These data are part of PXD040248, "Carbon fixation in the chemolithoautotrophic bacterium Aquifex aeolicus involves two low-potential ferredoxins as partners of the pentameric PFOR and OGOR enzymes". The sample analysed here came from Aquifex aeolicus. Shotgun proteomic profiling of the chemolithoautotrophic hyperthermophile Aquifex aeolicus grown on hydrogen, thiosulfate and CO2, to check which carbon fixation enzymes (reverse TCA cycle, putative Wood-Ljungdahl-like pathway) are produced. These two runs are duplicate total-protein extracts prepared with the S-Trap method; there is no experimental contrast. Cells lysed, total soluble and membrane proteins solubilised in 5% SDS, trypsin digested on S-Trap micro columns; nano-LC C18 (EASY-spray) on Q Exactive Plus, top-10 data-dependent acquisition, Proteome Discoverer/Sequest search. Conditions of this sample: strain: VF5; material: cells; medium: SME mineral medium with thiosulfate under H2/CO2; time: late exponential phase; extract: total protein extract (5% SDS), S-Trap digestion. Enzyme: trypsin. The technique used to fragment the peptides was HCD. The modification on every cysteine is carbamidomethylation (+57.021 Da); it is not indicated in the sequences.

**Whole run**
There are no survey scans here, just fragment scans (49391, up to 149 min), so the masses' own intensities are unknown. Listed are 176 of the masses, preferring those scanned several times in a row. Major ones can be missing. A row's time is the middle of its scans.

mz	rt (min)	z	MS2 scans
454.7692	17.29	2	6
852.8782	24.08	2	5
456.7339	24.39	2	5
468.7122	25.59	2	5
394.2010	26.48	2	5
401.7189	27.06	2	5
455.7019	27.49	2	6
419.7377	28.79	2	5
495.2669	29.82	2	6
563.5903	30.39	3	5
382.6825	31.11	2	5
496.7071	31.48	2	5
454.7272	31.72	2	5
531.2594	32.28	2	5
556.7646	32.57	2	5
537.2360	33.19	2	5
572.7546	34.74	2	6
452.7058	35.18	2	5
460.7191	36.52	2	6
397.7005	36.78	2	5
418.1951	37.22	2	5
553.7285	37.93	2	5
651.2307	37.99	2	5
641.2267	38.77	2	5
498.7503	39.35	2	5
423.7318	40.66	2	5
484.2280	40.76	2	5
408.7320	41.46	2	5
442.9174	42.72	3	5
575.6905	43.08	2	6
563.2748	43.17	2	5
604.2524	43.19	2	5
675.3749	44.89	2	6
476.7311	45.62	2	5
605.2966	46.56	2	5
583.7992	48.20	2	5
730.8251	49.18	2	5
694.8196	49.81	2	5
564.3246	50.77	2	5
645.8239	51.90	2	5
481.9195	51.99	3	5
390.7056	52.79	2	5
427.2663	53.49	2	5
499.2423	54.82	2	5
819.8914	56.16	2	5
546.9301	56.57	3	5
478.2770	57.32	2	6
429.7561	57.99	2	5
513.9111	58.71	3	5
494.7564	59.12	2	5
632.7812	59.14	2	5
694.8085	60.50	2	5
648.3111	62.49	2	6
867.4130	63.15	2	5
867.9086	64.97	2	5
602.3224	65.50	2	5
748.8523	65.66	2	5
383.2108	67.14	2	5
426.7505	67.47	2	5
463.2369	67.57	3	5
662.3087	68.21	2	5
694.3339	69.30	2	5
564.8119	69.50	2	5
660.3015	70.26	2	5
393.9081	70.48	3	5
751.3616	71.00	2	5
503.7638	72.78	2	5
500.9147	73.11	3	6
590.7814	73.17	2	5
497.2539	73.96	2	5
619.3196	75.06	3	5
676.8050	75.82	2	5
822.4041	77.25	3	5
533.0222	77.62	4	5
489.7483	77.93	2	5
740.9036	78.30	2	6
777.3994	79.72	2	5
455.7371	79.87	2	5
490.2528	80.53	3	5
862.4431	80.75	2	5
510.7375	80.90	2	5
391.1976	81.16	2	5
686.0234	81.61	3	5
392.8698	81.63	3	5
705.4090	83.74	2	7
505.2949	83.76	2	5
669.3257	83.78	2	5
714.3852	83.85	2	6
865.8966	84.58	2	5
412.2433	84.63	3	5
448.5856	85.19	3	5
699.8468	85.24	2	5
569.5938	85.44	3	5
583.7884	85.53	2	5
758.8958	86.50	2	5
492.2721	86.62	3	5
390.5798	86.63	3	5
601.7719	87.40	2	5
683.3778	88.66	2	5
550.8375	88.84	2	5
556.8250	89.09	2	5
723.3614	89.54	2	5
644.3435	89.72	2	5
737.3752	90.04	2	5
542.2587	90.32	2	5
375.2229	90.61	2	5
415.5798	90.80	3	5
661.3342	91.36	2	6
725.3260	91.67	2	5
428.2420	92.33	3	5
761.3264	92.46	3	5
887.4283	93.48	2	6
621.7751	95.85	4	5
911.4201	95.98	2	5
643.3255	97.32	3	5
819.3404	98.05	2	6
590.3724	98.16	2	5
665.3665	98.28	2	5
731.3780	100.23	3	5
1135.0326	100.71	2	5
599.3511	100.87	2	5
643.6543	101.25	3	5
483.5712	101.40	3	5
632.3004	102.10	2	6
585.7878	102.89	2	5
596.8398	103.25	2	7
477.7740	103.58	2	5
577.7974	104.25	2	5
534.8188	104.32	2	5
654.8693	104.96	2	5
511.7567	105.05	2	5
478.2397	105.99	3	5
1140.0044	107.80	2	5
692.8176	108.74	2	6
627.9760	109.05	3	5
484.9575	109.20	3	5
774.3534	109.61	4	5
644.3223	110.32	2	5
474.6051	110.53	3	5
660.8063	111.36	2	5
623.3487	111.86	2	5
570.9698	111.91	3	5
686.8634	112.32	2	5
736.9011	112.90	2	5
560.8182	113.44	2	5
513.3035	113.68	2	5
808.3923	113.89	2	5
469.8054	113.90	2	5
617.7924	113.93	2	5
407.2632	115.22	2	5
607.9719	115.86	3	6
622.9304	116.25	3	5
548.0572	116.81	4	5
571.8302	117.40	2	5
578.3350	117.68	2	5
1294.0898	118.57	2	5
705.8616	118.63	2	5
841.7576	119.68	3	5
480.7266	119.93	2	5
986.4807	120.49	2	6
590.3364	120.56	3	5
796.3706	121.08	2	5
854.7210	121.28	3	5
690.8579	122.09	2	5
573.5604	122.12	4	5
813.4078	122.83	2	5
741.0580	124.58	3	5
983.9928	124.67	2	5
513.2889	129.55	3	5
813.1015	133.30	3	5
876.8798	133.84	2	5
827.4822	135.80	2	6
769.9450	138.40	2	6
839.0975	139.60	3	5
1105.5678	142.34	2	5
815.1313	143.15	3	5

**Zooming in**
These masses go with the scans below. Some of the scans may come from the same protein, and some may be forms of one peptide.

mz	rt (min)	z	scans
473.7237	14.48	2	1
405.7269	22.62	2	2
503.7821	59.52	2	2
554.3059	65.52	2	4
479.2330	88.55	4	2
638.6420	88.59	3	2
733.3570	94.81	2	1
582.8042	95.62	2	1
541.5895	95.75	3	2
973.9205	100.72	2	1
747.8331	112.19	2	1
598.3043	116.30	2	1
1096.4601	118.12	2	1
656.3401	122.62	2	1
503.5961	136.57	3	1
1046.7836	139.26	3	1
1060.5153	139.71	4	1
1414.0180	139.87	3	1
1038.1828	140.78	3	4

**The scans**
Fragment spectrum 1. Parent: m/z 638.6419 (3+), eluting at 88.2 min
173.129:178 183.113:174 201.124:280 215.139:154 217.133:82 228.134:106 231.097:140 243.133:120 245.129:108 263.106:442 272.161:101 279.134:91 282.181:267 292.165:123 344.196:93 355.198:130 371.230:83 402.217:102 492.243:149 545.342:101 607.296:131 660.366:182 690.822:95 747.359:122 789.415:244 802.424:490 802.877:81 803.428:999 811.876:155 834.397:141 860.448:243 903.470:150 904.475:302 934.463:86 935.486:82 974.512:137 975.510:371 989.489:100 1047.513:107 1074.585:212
Candidates, best first: {"YKELFDEEAEDELRK": "99%"}
Source protein: Probable inorganic carbon transporter subunit DabA (dabA, O67026)
Fragment matches:
292.165  b2+
545.342  y4+
660.366  y5+
690.822  y11++
747.359  y12++
789.415  y6+
802.877  y13-H2O++
811.876  y13++
860.448  y7+
989.489  y8+
Probably co-isolated: VTVATPTLMNAR, 2+, precursor 637.35. Ions: b2+ 201.124, b4+ 371.230, y7+ 802.424, y8+ 903.470, y9+ 974.512

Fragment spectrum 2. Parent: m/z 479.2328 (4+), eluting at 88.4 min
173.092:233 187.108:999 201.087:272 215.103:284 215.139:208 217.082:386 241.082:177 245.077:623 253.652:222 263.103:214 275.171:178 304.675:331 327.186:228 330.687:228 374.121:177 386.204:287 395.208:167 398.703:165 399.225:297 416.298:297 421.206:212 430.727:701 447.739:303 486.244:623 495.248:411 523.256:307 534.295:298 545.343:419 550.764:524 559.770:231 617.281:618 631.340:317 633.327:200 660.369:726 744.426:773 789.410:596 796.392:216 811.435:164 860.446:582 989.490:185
Same neutral mass as scan 1, in a different charge state and at about the same time. The peaks in common include scan 1's y4+, y5+, y6+, y7+ and y8+.
Candidates, best first: {"YKELFDEEAEDELRK": "99%"}
Source protein: Probable inorganic carbon transporter subunit DabA (dabA, O67026)
Fragment matches:
173.092  int EA-CO
201.087  int EA
217.082  int DE-CO
245.077  int DE
263.103  int FD
330.687  y5++
374.121  int DEE
386.204  y6-H2O++
395.208  y6++
416.298  y3+
421.206  b3+
430.727  y7++
486.244  y8-H2O++
495.248  y8++
534.295  b4+
545.343  y4+
550.764  y9-H2O++
559.770  y9++
617.281  y10++
660.369  y5+
789.410  y6+
796.392  b6+
860.446  y7+
989.490  y8+

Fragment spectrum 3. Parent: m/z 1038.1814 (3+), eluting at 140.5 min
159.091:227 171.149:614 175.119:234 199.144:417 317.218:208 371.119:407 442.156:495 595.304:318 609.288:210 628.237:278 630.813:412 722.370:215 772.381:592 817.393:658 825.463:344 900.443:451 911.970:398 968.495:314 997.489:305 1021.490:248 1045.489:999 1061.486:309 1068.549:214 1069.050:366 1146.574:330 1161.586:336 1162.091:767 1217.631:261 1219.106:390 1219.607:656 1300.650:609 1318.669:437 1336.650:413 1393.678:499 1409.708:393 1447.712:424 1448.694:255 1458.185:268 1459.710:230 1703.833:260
Candidates, best first: {"VVENAYDWSQVRPEWGLSGNYAFVIGR": "90%"}
Source protein: Probable inorganic carbon transporter subunit DabA (dabA, O67026)
Fragment matches:
159.091  imm W
171.149  a2+
175.119  y1+
199.144  b2+
825.463  y7+
1068.549  y19++
1069.050  y19++ isotope
1161.586  y20++
1162.091  y20++ isotope
1219.106  y21++
1219.607  y21++ isotope
1300.650  y22++
1447.712  b12+
1448.694  y25-H2O++

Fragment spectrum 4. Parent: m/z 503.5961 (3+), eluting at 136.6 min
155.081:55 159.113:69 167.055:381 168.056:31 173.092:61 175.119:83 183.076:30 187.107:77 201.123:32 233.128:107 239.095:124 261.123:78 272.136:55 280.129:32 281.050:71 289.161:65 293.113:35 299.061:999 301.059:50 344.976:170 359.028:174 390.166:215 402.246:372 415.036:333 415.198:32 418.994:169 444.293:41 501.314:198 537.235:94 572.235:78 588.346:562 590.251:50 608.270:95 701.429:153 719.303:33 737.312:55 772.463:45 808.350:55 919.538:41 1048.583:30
Candidates, best first: {"EAPYEFALSVINR": "99%"}
Source protein: Probable inorganic carbon transporter subunit DabA (dabA, O67026)
Fragment matches:
173.092  a2+
175.119  y1+
183.076  b2-H2O+
272.136  y2-NH3+
280.129  b3-H2O+
289.161  y2+
390.166  int PYE
402.246  y3+
501.314  y4+
537.235  int PYEF
572.235  b5-H2O+
588.346  y5+
590.251  b5+
608.270  int PYEFA
701.429  y6+
719.303  b6-H2O+
737.312  b6+
772.463  y7+
808.350  b7+
919.538  y8+
1048.583  y9+

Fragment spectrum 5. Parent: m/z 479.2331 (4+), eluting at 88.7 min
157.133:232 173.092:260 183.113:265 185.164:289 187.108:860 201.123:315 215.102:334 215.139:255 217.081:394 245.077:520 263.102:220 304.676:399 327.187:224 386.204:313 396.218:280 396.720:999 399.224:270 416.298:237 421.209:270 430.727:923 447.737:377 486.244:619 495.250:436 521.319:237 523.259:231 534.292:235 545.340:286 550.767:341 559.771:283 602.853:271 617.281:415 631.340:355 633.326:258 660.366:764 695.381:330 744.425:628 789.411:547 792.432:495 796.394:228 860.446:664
Same neutral mass as scan 1, in a different charge state. Shared peaks include that scan's y4+, y5+, y6+ and y7+.
Candidates, best first: {"YKELFDEEAEDELRK": "99%"}
Source protein: Probable inorganic carbon transporter subunit DabA (dabA, O67026)
Fragment matches:
217.081  int DE-CO
245.077  int DE
263.102  int FD
386.204  y6-H2O++
416.298  y3+
421.209  b3+
430.727  y7++
486.244  y8-H2O++
495.250  y8++
534.292  b4+
545.340  y4+
550.767  y9-H2O++
559.771  y9++
617.281  y10++
660.366  y5+
789.411  y6+
796.394  b6+
860.446  y7+

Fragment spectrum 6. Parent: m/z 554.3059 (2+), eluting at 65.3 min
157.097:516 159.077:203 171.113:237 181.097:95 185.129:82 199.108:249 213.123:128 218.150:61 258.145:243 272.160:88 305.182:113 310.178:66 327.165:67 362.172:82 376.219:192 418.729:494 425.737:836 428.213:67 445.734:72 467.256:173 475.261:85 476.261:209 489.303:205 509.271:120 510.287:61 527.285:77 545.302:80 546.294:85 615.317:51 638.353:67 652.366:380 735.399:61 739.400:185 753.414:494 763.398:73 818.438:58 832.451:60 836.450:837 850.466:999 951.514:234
Candidates, best first: {"TGLPTQTVYK": "99%"}
Source protein: Probable inorganic carbon transporter subunit DabA (dabA, O67026)
Fragment matches:
159.077  b2+
272.160  b3+
310.178  y2+
327.165  int PTQ
418.729  y7++
428.213  int PTQT
510.287  y4+
527.285  int PTQTV
545.302  precursor-H2O++
638.353  y5+
739.400  y6+
818.438  y7-H2O+
836.450  y7+

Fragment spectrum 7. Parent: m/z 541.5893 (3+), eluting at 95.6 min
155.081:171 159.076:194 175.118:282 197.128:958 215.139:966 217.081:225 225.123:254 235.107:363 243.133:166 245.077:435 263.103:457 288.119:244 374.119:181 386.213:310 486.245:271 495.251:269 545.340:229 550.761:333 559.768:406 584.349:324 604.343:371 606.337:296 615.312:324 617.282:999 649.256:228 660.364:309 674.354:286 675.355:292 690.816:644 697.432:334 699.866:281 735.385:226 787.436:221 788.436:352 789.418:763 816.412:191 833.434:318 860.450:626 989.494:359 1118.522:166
Compared with scan 2, this peptide measures about 291.16 Da lighter. The peaks in common include scan 2's y4+, y5+, y6+, y7+, y8+, y8++, y9++ and y10++. Shifted by that mass: that scan's b4+ to 243.133 (b2+ here).
Candidates, best first: {"ELFDEEAEDELRK": "99%"}
Source protein: Probable inorganic carbon transporter subunit DabA (dabA, O67026)
Fragment matches:
215.139  a2+
217.081  int DE-CO
225.123  b2-H2O+
235.107  int FD-CO
243.133  b2+
245.077  int DE
263.103  int FD
374.119  int DEE
486.245  y8-H2O++
495.251  y8++
545.340  y4+
550.761  y9-H2O++
559.768  y9++
617.282  y10++
660.364  y5+
690.816  y11++
789.418  y6+
860.450  y7+
989.494  y8+
1118.522  y9+
Probably co-isolated: KPGVYELPMNTTLR, 3+, precursor 540.29. Ions: y1+ 175.118, y5+ 604.343, b6+ 674.354, y6+ 735.385, b7+ 787.436

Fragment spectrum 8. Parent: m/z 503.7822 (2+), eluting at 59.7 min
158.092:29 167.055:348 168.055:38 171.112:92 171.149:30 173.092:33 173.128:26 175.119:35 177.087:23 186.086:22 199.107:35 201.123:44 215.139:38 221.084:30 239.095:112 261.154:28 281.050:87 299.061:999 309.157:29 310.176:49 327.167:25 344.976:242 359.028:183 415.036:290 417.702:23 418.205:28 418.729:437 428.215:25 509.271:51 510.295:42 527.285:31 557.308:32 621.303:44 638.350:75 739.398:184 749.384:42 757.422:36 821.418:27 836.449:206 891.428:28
Against scan 6, the neutral mass is about 101.05 Da lighter. The peaks in common include that scan's y2+, y4+, y5+, y6+, y7+ and y7++. Shifted by that mass: scan 6's b3+ to 171.112 (b2+ here).
Candidates, best first: {"GLPTQTVYK": "99%"}
Source protein: Probable inorganic carbon transporter subunit DabA (dabA, O67026)
Fragment matches:
171.112  b2+
309.157  int PTQ-H2O
310.176  y2+
327.167  int PTQ
418.729  y7++
428.215  int PTQT
510.295  y4+
527.285  int PTQTV
638.350  y5+
739.398  y6+
836.449  y7+

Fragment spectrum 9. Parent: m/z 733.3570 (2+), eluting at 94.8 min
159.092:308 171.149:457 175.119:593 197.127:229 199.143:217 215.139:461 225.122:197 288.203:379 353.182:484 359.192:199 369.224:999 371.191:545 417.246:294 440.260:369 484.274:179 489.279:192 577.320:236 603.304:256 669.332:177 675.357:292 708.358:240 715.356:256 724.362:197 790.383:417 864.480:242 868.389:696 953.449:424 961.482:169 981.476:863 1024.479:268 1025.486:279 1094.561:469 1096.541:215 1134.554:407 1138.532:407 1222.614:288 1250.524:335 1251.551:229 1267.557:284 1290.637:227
Candidates, best first: {"VVENAYDWSQVR": "99%"}
Source protein: Probable inorganic carbon transporter subunit DabA (dabA, O67026)
Fragment matches:
159.092  imm W
171.149  a2+
175.119  y1+
199.143  b2+
489.279  y4+
675.357  y5+
724.362  precursor-H2O++
790.383  y6+
953.449  y7+
1024.479  y8+
1025.486  y8+ isotope
1138.532  y9+
1267.557  y10+

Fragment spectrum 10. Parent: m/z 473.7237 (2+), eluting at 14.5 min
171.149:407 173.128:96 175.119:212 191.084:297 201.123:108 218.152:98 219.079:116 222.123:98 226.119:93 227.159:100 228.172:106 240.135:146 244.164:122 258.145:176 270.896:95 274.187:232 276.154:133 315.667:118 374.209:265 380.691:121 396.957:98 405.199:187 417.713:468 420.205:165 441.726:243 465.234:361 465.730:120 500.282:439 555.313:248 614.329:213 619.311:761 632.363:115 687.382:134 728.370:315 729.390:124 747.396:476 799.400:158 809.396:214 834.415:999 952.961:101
Candidates, best first: {"M[Oxidation]ANNPEVR": "99%"}
Source protein: Probable inorganic carbon transporter subunit DabA (dabA, O67026)
Fragment matches:
175.119  y1+
191.084  a2+
219.079  b2+
274.187  y2+
441.726  precursor-CH4SO++
500.282  y4+
614.329  y5+
728.370  y6+
799.400  y7+

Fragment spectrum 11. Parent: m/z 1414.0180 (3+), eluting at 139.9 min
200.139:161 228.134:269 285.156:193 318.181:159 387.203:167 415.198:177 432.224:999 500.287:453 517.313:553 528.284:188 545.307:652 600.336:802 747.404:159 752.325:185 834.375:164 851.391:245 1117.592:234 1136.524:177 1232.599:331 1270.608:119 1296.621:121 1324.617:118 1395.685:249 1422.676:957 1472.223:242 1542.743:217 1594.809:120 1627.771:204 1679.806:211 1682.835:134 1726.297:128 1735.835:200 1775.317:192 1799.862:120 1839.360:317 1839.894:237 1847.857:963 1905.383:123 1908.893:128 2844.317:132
Candidates, best first: {"FGINIPENTYFVPGLHNTTTDEVHFYDLEQFPQEVK selected as M+1": "90%"}
Source protein: Probable inorganic carbon transporter subunit DabA (dabA, O67026)
Fragment matches:
200.139  int IN-CO
228.134  int IN
285.156  int GIN
318.181  b3+
415.198  b4-NH3+
432.224  b4+
517.313  a5+
528.284  b5-NH3+
545.307  b5+
600.336  y5+
747.404  y6+
752.325  int PENTYF
1117.592  y9+
1232.599  y10+
1296.621  b11+
1395.685  b12+
1422.676  b25++
1472.223  y25++
1542.743  y12+
1679.806  y13+
1726.297  y29-NH3++
1839.360  y31-NH3++
1847.857  y31++
2844.317  b25+

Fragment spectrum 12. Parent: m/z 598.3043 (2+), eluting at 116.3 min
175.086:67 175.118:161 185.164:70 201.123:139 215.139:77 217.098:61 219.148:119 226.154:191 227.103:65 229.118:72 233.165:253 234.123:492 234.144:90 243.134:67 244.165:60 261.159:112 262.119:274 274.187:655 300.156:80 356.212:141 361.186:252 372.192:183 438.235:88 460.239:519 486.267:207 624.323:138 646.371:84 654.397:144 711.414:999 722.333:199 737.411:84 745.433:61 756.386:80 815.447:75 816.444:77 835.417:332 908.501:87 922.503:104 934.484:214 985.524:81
Candidates, best first: {"NFVIFDPESK": "99%"}
Source protein: Probable inorganic carbon transporter subunit DabA (dabA, O67026)
Fragment matches:
234.123  a2+
234.144  y2+
262.119  b2+
361.186  b3+
460.239  y4+
722.333  y6+
835.417  y7+
934.484  y8+

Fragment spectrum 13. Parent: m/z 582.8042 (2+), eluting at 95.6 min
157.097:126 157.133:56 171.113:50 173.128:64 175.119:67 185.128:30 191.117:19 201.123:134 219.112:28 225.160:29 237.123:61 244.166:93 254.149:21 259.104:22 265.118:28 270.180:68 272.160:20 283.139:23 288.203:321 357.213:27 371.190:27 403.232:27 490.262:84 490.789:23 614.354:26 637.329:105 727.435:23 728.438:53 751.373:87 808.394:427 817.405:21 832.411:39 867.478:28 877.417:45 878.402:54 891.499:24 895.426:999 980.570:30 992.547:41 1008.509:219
Candidates, best first: {"GVISGNFSDLR": "99%"}
Source protein: Probable inorganic carbon transporter subunit DabA (dabA, O67026)
Fragment matches:
157.097  b2+
173.128  int IS-CO
175.119  y1+
201.123  int IS
259.104  int SGN
270.180  b3+
288.203  y2+
357.213  b4+
403.232  y3+
490.262  y4+
637.329  y5+
751.373  y6+
808.394  y7+
878.402  y8-NH3+
895.426  y8+
1008.509  y9+

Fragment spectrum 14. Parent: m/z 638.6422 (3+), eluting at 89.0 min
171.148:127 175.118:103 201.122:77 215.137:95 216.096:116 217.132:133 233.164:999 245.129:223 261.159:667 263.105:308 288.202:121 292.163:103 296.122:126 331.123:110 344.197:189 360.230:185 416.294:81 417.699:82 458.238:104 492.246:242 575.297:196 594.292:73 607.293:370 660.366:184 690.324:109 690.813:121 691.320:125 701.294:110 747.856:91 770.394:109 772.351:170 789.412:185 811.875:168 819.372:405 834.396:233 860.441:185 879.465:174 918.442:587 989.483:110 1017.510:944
Same precursor as scan 1. Recurring here: that scan's b2+, y5+, y6+, y7+, y8+, y11++ and y13++.
Candidates, best first: {"YKELFDEEAEDELRK": "90%"}
Source protein: Probable inorganic carbon transporter subunit DabA (dabA, O67026)
Fragment matches:
292.163  b2+
416.294  y3+
660.366  y5+
690.813  y11++
691.320  y11++ isotope
789.412  y6+
811.875  y13++
860.441  y7+
989.483  y8+

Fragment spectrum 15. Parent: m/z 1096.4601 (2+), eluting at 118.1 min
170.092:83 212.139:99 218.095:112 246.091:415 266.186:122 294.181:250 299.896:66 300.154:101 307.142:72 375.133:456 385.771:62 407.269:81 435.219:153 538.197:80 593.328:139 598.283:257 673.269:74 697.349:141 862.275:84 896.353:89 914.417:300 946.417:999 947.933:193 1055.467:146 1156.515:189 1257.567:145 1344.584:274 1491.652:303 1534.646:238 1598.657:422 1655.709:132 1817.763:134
Candidates, best first: {"NMEYYFSTTDNEVYGSGSK": "99%"}
Source protein: Probable inorganic carbon transporter subunit DabA (dabA, O67026)
Fragment matches:
218.095  a2+
246.091  b2+
375.133  b3+
435.219  y5+
538.197  b4+
598.283  y6+
697.349  y7+
1055.467  y10+
1156.515  y11+
1257.567  y12+
1344.584  y13+
1491.652  y14+
1817.763  y16+

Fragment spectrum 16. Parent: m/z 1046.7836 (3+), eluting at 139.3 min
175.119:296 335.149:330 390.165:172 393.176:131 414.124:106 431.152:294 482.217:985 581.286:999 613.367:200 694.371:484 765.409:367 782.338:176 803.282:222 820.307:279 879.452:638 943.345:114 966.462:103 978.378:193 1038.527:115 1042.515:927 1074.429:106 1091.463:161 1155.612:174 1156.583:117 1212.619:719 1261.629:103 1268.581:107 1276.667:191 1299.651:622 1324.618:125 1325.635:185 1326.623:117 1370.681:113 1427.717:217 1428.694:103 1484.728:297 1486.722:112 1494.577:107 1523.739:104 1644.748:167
Candidates, best first: {"SDNNPYESALDCGACGGASGLYNAIVFCR": "99%"}
Source protein: Probable inorganic carbon transporter subunit DabA (dabA, O67026)
Fragment matches:
175.119  y1+
335.149  y2+
390.165  int PYE
414.124  b4-NH3+
431.152  b4+
482.217  y3+
581.286  y4+
694.371  y5+
765.409  y6+
803.282  b7-NH3+
820.307  b7+
879.452  y7+
978.378  b9+
1042.515  y8+
1074.429  b10-NH3+
1091.463  b10+
1212.619  y10+
1299.651  y11+
1370.681  y12+
1427.717  y13+
1484.728  y14+
1494.577  b14+
1644.748  y15+

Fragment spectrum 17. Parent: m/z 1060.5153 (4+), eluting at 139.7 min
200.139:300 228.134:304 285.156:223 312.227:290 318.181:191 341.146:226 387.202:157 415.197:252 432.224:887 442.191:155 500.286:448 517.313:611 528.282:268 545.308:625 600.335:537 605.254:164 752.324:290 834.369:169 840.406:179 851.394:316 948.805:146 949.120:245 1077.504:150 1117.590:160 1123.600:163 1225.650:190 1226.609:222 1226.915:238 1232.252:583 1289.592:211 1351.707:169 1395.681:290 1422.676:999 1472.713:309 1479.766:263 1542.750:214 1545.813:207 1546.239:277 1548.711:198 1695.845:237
Candidates, best first: {"FGINIPENTYFVPGLHNTTTDEVHFYDLEQFPQEVK": "90%"}
Source protein: Probable inorganic carbon transporter subunit DabA (dabA, O67026)
Fragment matches:
200.139  int IN-CO
228.134  int IN
285.156  int GIN
318.181  b3+
341.146  int PEN
415.197  b4-NH3+
432.224  b4+
442.191  int PENT
517.313  a5+
528.282  b5-NH3+
545.308  b5+
600.335  y5+
605.254  int PENTY
752.324  int PENTYF
840.406  y13++
1117.590  y9+
1232.252  y31+++
1395.681  b12+
1422.676  b25++
1542.750  y12+
Probably co-isolated: VVILSEGADLDSLSAAYGVLK, 2+, precursor 1060.58. Ions: b3+ 312.227, y11+ 1123.600, y13+ 1351.707, y15+ 1479.766, y17+ 1695.845

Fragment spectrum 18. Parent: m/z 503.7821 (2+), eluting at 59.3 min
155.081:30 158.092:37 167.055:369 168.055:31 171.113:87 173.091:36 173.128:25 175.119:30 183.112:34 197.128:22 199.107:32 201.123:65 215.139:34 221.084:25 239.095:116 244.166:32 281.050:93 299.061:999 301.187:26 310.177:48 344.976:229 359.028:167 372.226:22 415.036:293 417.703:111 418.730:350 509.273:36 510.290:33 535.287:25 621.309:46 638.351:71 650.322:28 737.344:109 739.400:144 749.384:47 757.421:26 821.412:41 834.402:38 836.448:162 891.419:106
Same precursor as scan 8 and at about the same time. The peaks in common include scan 8's b2+, y2+, y4+, y5+, y6+, y7+ and y7++.
Candidates, best first: {"GLPTQTVYK": "99%"}
Source protein: Probable inorganic carbon transporter subunit DabA (dabA, O67026)
Fragment matches:
171.113  b2+
310.177  y2+
418.730  y7++
510.290  y4+
638.351  y5+
739.400  y6+
836.448  y7+

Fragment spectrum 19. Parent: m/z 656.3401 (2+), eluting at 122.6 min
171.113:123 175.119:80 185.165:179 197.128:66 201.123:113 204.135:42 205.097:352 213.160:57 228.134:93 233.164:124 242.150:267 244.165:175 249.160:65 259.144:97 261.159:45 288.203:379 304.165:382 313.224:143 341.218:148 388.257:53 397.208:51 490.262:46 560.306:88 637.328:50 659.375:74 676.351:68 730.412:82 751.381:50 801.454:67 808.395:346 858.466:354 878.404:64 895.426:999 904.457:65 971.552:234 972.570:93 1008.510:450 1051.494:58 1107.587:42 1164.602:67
Compared with scan 13, this peptide measures about 147.07 Da heavier. Shared peaks include that scan's y1+, y2+, y4+, y5+, y7+, y8+ and y9+. Shifted by that mass: that scan's b2+ to 304.165 (b3+ here).
Candidates, best first: {"FGVISGNFSDLR": "99%"}
Source protein: Probable inorganic carbon transporter subunit DabA (dabA, O67026)
Fragment matches:
175.119  y1+
185.165  int VI-CO
201.123  int IS
205.097  b2+
213.160  int VI
288.203  y2+
304.165  b3+
490.262  y4+
637.328  y5+
808.395  y7+
878.404  y8-NH3+
895.426  y8+
1008.510  y9+
1107.587  y10+
1164.602  y11+

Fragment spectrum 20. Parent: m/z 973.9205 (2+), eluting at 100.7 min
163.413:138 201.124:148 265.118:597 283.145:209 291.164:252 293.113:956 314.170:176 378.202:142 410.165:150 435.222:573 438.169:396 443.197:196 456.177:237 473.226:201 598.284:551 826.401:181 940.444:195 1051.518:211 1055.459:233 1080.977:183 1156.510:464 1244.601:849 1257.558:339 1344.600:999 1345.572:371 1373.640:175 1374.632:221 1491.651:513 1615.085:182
Relative to scan 15, this peptide measures about 245.08 Da lighter. Shared peaks include that scan's y5+, y6+, y10+, y11+, y12+, y13+ and y14+. Moved by the same mass: that scan's b4+ to 293.113 (b2+ here).
Candidates, best first: {"EYYFSTTDNEVYGSGSK": "99%"}
Source protein: Probable inorganic carbon transporter subunit DabA (dabA, O67026)
Fragment matches:
265.118  a2+
291.164  y3+
293.113  b2+
378.202  y4+
435.222  y5+
438.169  b3-H2O+
456.177  b3+
598.284  y6+
826.401  y8+
940.444  y9+
1055.459  y10+
1156.510  y11+
1257.558  y12+
1344.600  y13+
1491.651  y14+

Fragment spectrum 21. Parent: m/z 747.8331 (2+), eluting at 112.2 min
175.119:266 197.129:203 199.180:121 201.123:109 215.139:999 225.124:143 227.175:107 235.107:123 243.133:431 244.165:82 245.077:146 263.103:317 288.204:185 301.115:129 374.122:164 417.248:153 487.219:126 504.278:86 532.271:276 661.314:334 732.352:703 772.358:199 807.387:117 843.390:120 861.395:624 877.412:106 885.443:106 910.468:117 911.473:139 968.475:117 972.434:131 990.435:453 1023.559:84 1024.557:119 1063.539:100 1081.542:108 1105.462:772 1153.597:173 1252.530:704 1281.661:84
Compared with scan 7, the neutral mass is about 128.09 Da lighter. The peaks in common include scan 7's b2+. Shifted by that mass: that scan's y4+ to 417.248 (y3+ here), y5+ to 532.271 (y4+ here), y6+ to 661.314 (y5+ here), y7+ to 732.352 (y6+ here), y8+ to 861.395 (y7+ here).
Candidates, best first: {"ELFDEEAEDELR": "99%"}
Source protein: Probable inorganic carbon transporter subunit DabA (dabA, O67026)
Fragment matches:
175.119  y1+
215.139  a2+
225.124  b2-H2O+
235.107  int FD-CO
243.133  b2+
245.077  int DE
263.103  int FD
288.204  y2+
374.122  int DEE
417.248  y3+
487.219  b4-H2O+
532.271  y4+
661.314  y5+
732.352  y6+
843.390  y7-H2O+
861.395  y7+
972.434  y8-H2O+
990.435  y8+
1105.462  y9+
1252.530  y10+

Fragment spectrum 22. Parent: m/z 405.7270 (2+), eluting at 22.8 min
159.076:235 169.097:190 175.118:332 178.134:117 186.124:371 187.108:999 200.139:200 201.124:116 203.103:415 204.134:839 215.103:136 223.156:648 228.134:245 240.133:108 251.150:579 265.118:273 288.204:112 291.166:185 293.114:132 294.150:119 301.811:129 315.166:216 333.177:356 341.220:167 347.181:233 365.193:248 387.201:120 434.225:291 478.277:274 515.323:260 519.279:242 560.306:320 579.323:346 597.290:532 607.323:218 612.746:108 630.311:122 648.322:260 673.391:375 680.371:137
Candidates, best first: {"HLNLEGK": "99%"}
Source protein: Probable inorganic carbon transporter subunit DabA (dabA, O67026)
Fragment matches:
186.124  y2-H2O+
187.108  y2-NH3+
200.139  int LN-CO
204.134  y2+
223.156  a2+
228.134  int LN
251.150  b2+
315.166  y3-H2O+
333.177  y3+
341.220  int LNL
347.181  b3-H2O+
365.193  b3+
478.277  b4+
560.306  y5+
579.323  a5+
607.323  b5+
673.391  y6+

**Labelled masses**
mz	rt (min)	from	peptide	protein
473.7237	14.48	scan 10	M[Oxidation]ANNPEVR	dabA
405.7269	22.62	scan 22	HLNLEGK	dabA
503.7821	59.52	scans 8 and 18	GLPTQTVYK	dabA
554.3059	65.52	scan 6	TGLPTQTVYK	dabA
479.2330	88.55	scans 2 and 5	YKELFDEEAEDELRK	dabA
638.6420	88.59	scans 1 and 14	YKELFDEEAEDELRK	dabA
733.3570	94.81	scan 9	VVENAYDWSQVR	dabA
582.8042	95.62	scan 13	GVISGNFSDLR	dabA
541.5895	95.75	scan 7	ELFDEEAEDELRK	dabA
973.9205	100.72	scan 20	EYYFSTTDNEVYGSGSK	dabA
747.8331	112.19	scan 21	ELFDEEAEDELR	dabA
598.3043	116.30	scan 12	NFVIFDPESK	dabA
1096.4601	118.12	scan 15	NMEYYFSTTDNEVYGSGSK	dabA
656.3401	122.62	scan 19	FGVISGNFSDLR	dabA
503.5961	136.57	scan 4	EAPYEFALSVINR	dabA
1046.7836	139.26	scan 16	SDNNPYESALDCGACGGASGLYNAIVFCR	dabA
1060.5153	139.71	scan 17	FGINIPENTYFVPGLHNTTTDEVHFYDLEQFPQEVK	dabA
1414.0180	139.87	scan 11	FGINIPENTYFVPGLHNTTTDEVHFYDLEQFPQEVK selected as M+1	dabA
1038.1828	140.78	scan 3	VVENAYDWSQVRPEWGLSGNYAFVIGR	dabA

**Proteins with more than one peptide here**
- Scans 1, 2, 3, 4, 5, 6, 7, 8, 9, 10, 11, 12, 13, 14, 15, 16, 17, 18, 19, 20, 21 and 22: 17 peptides of Probable inorganic carbon transporter subunit DabA (dabA, O67026). These scans cover residues 700-736, 743-778, 800-814, 818-844, 850-856, 888-906, 915-936, 952-964 and 978-987 of its 1007 residues.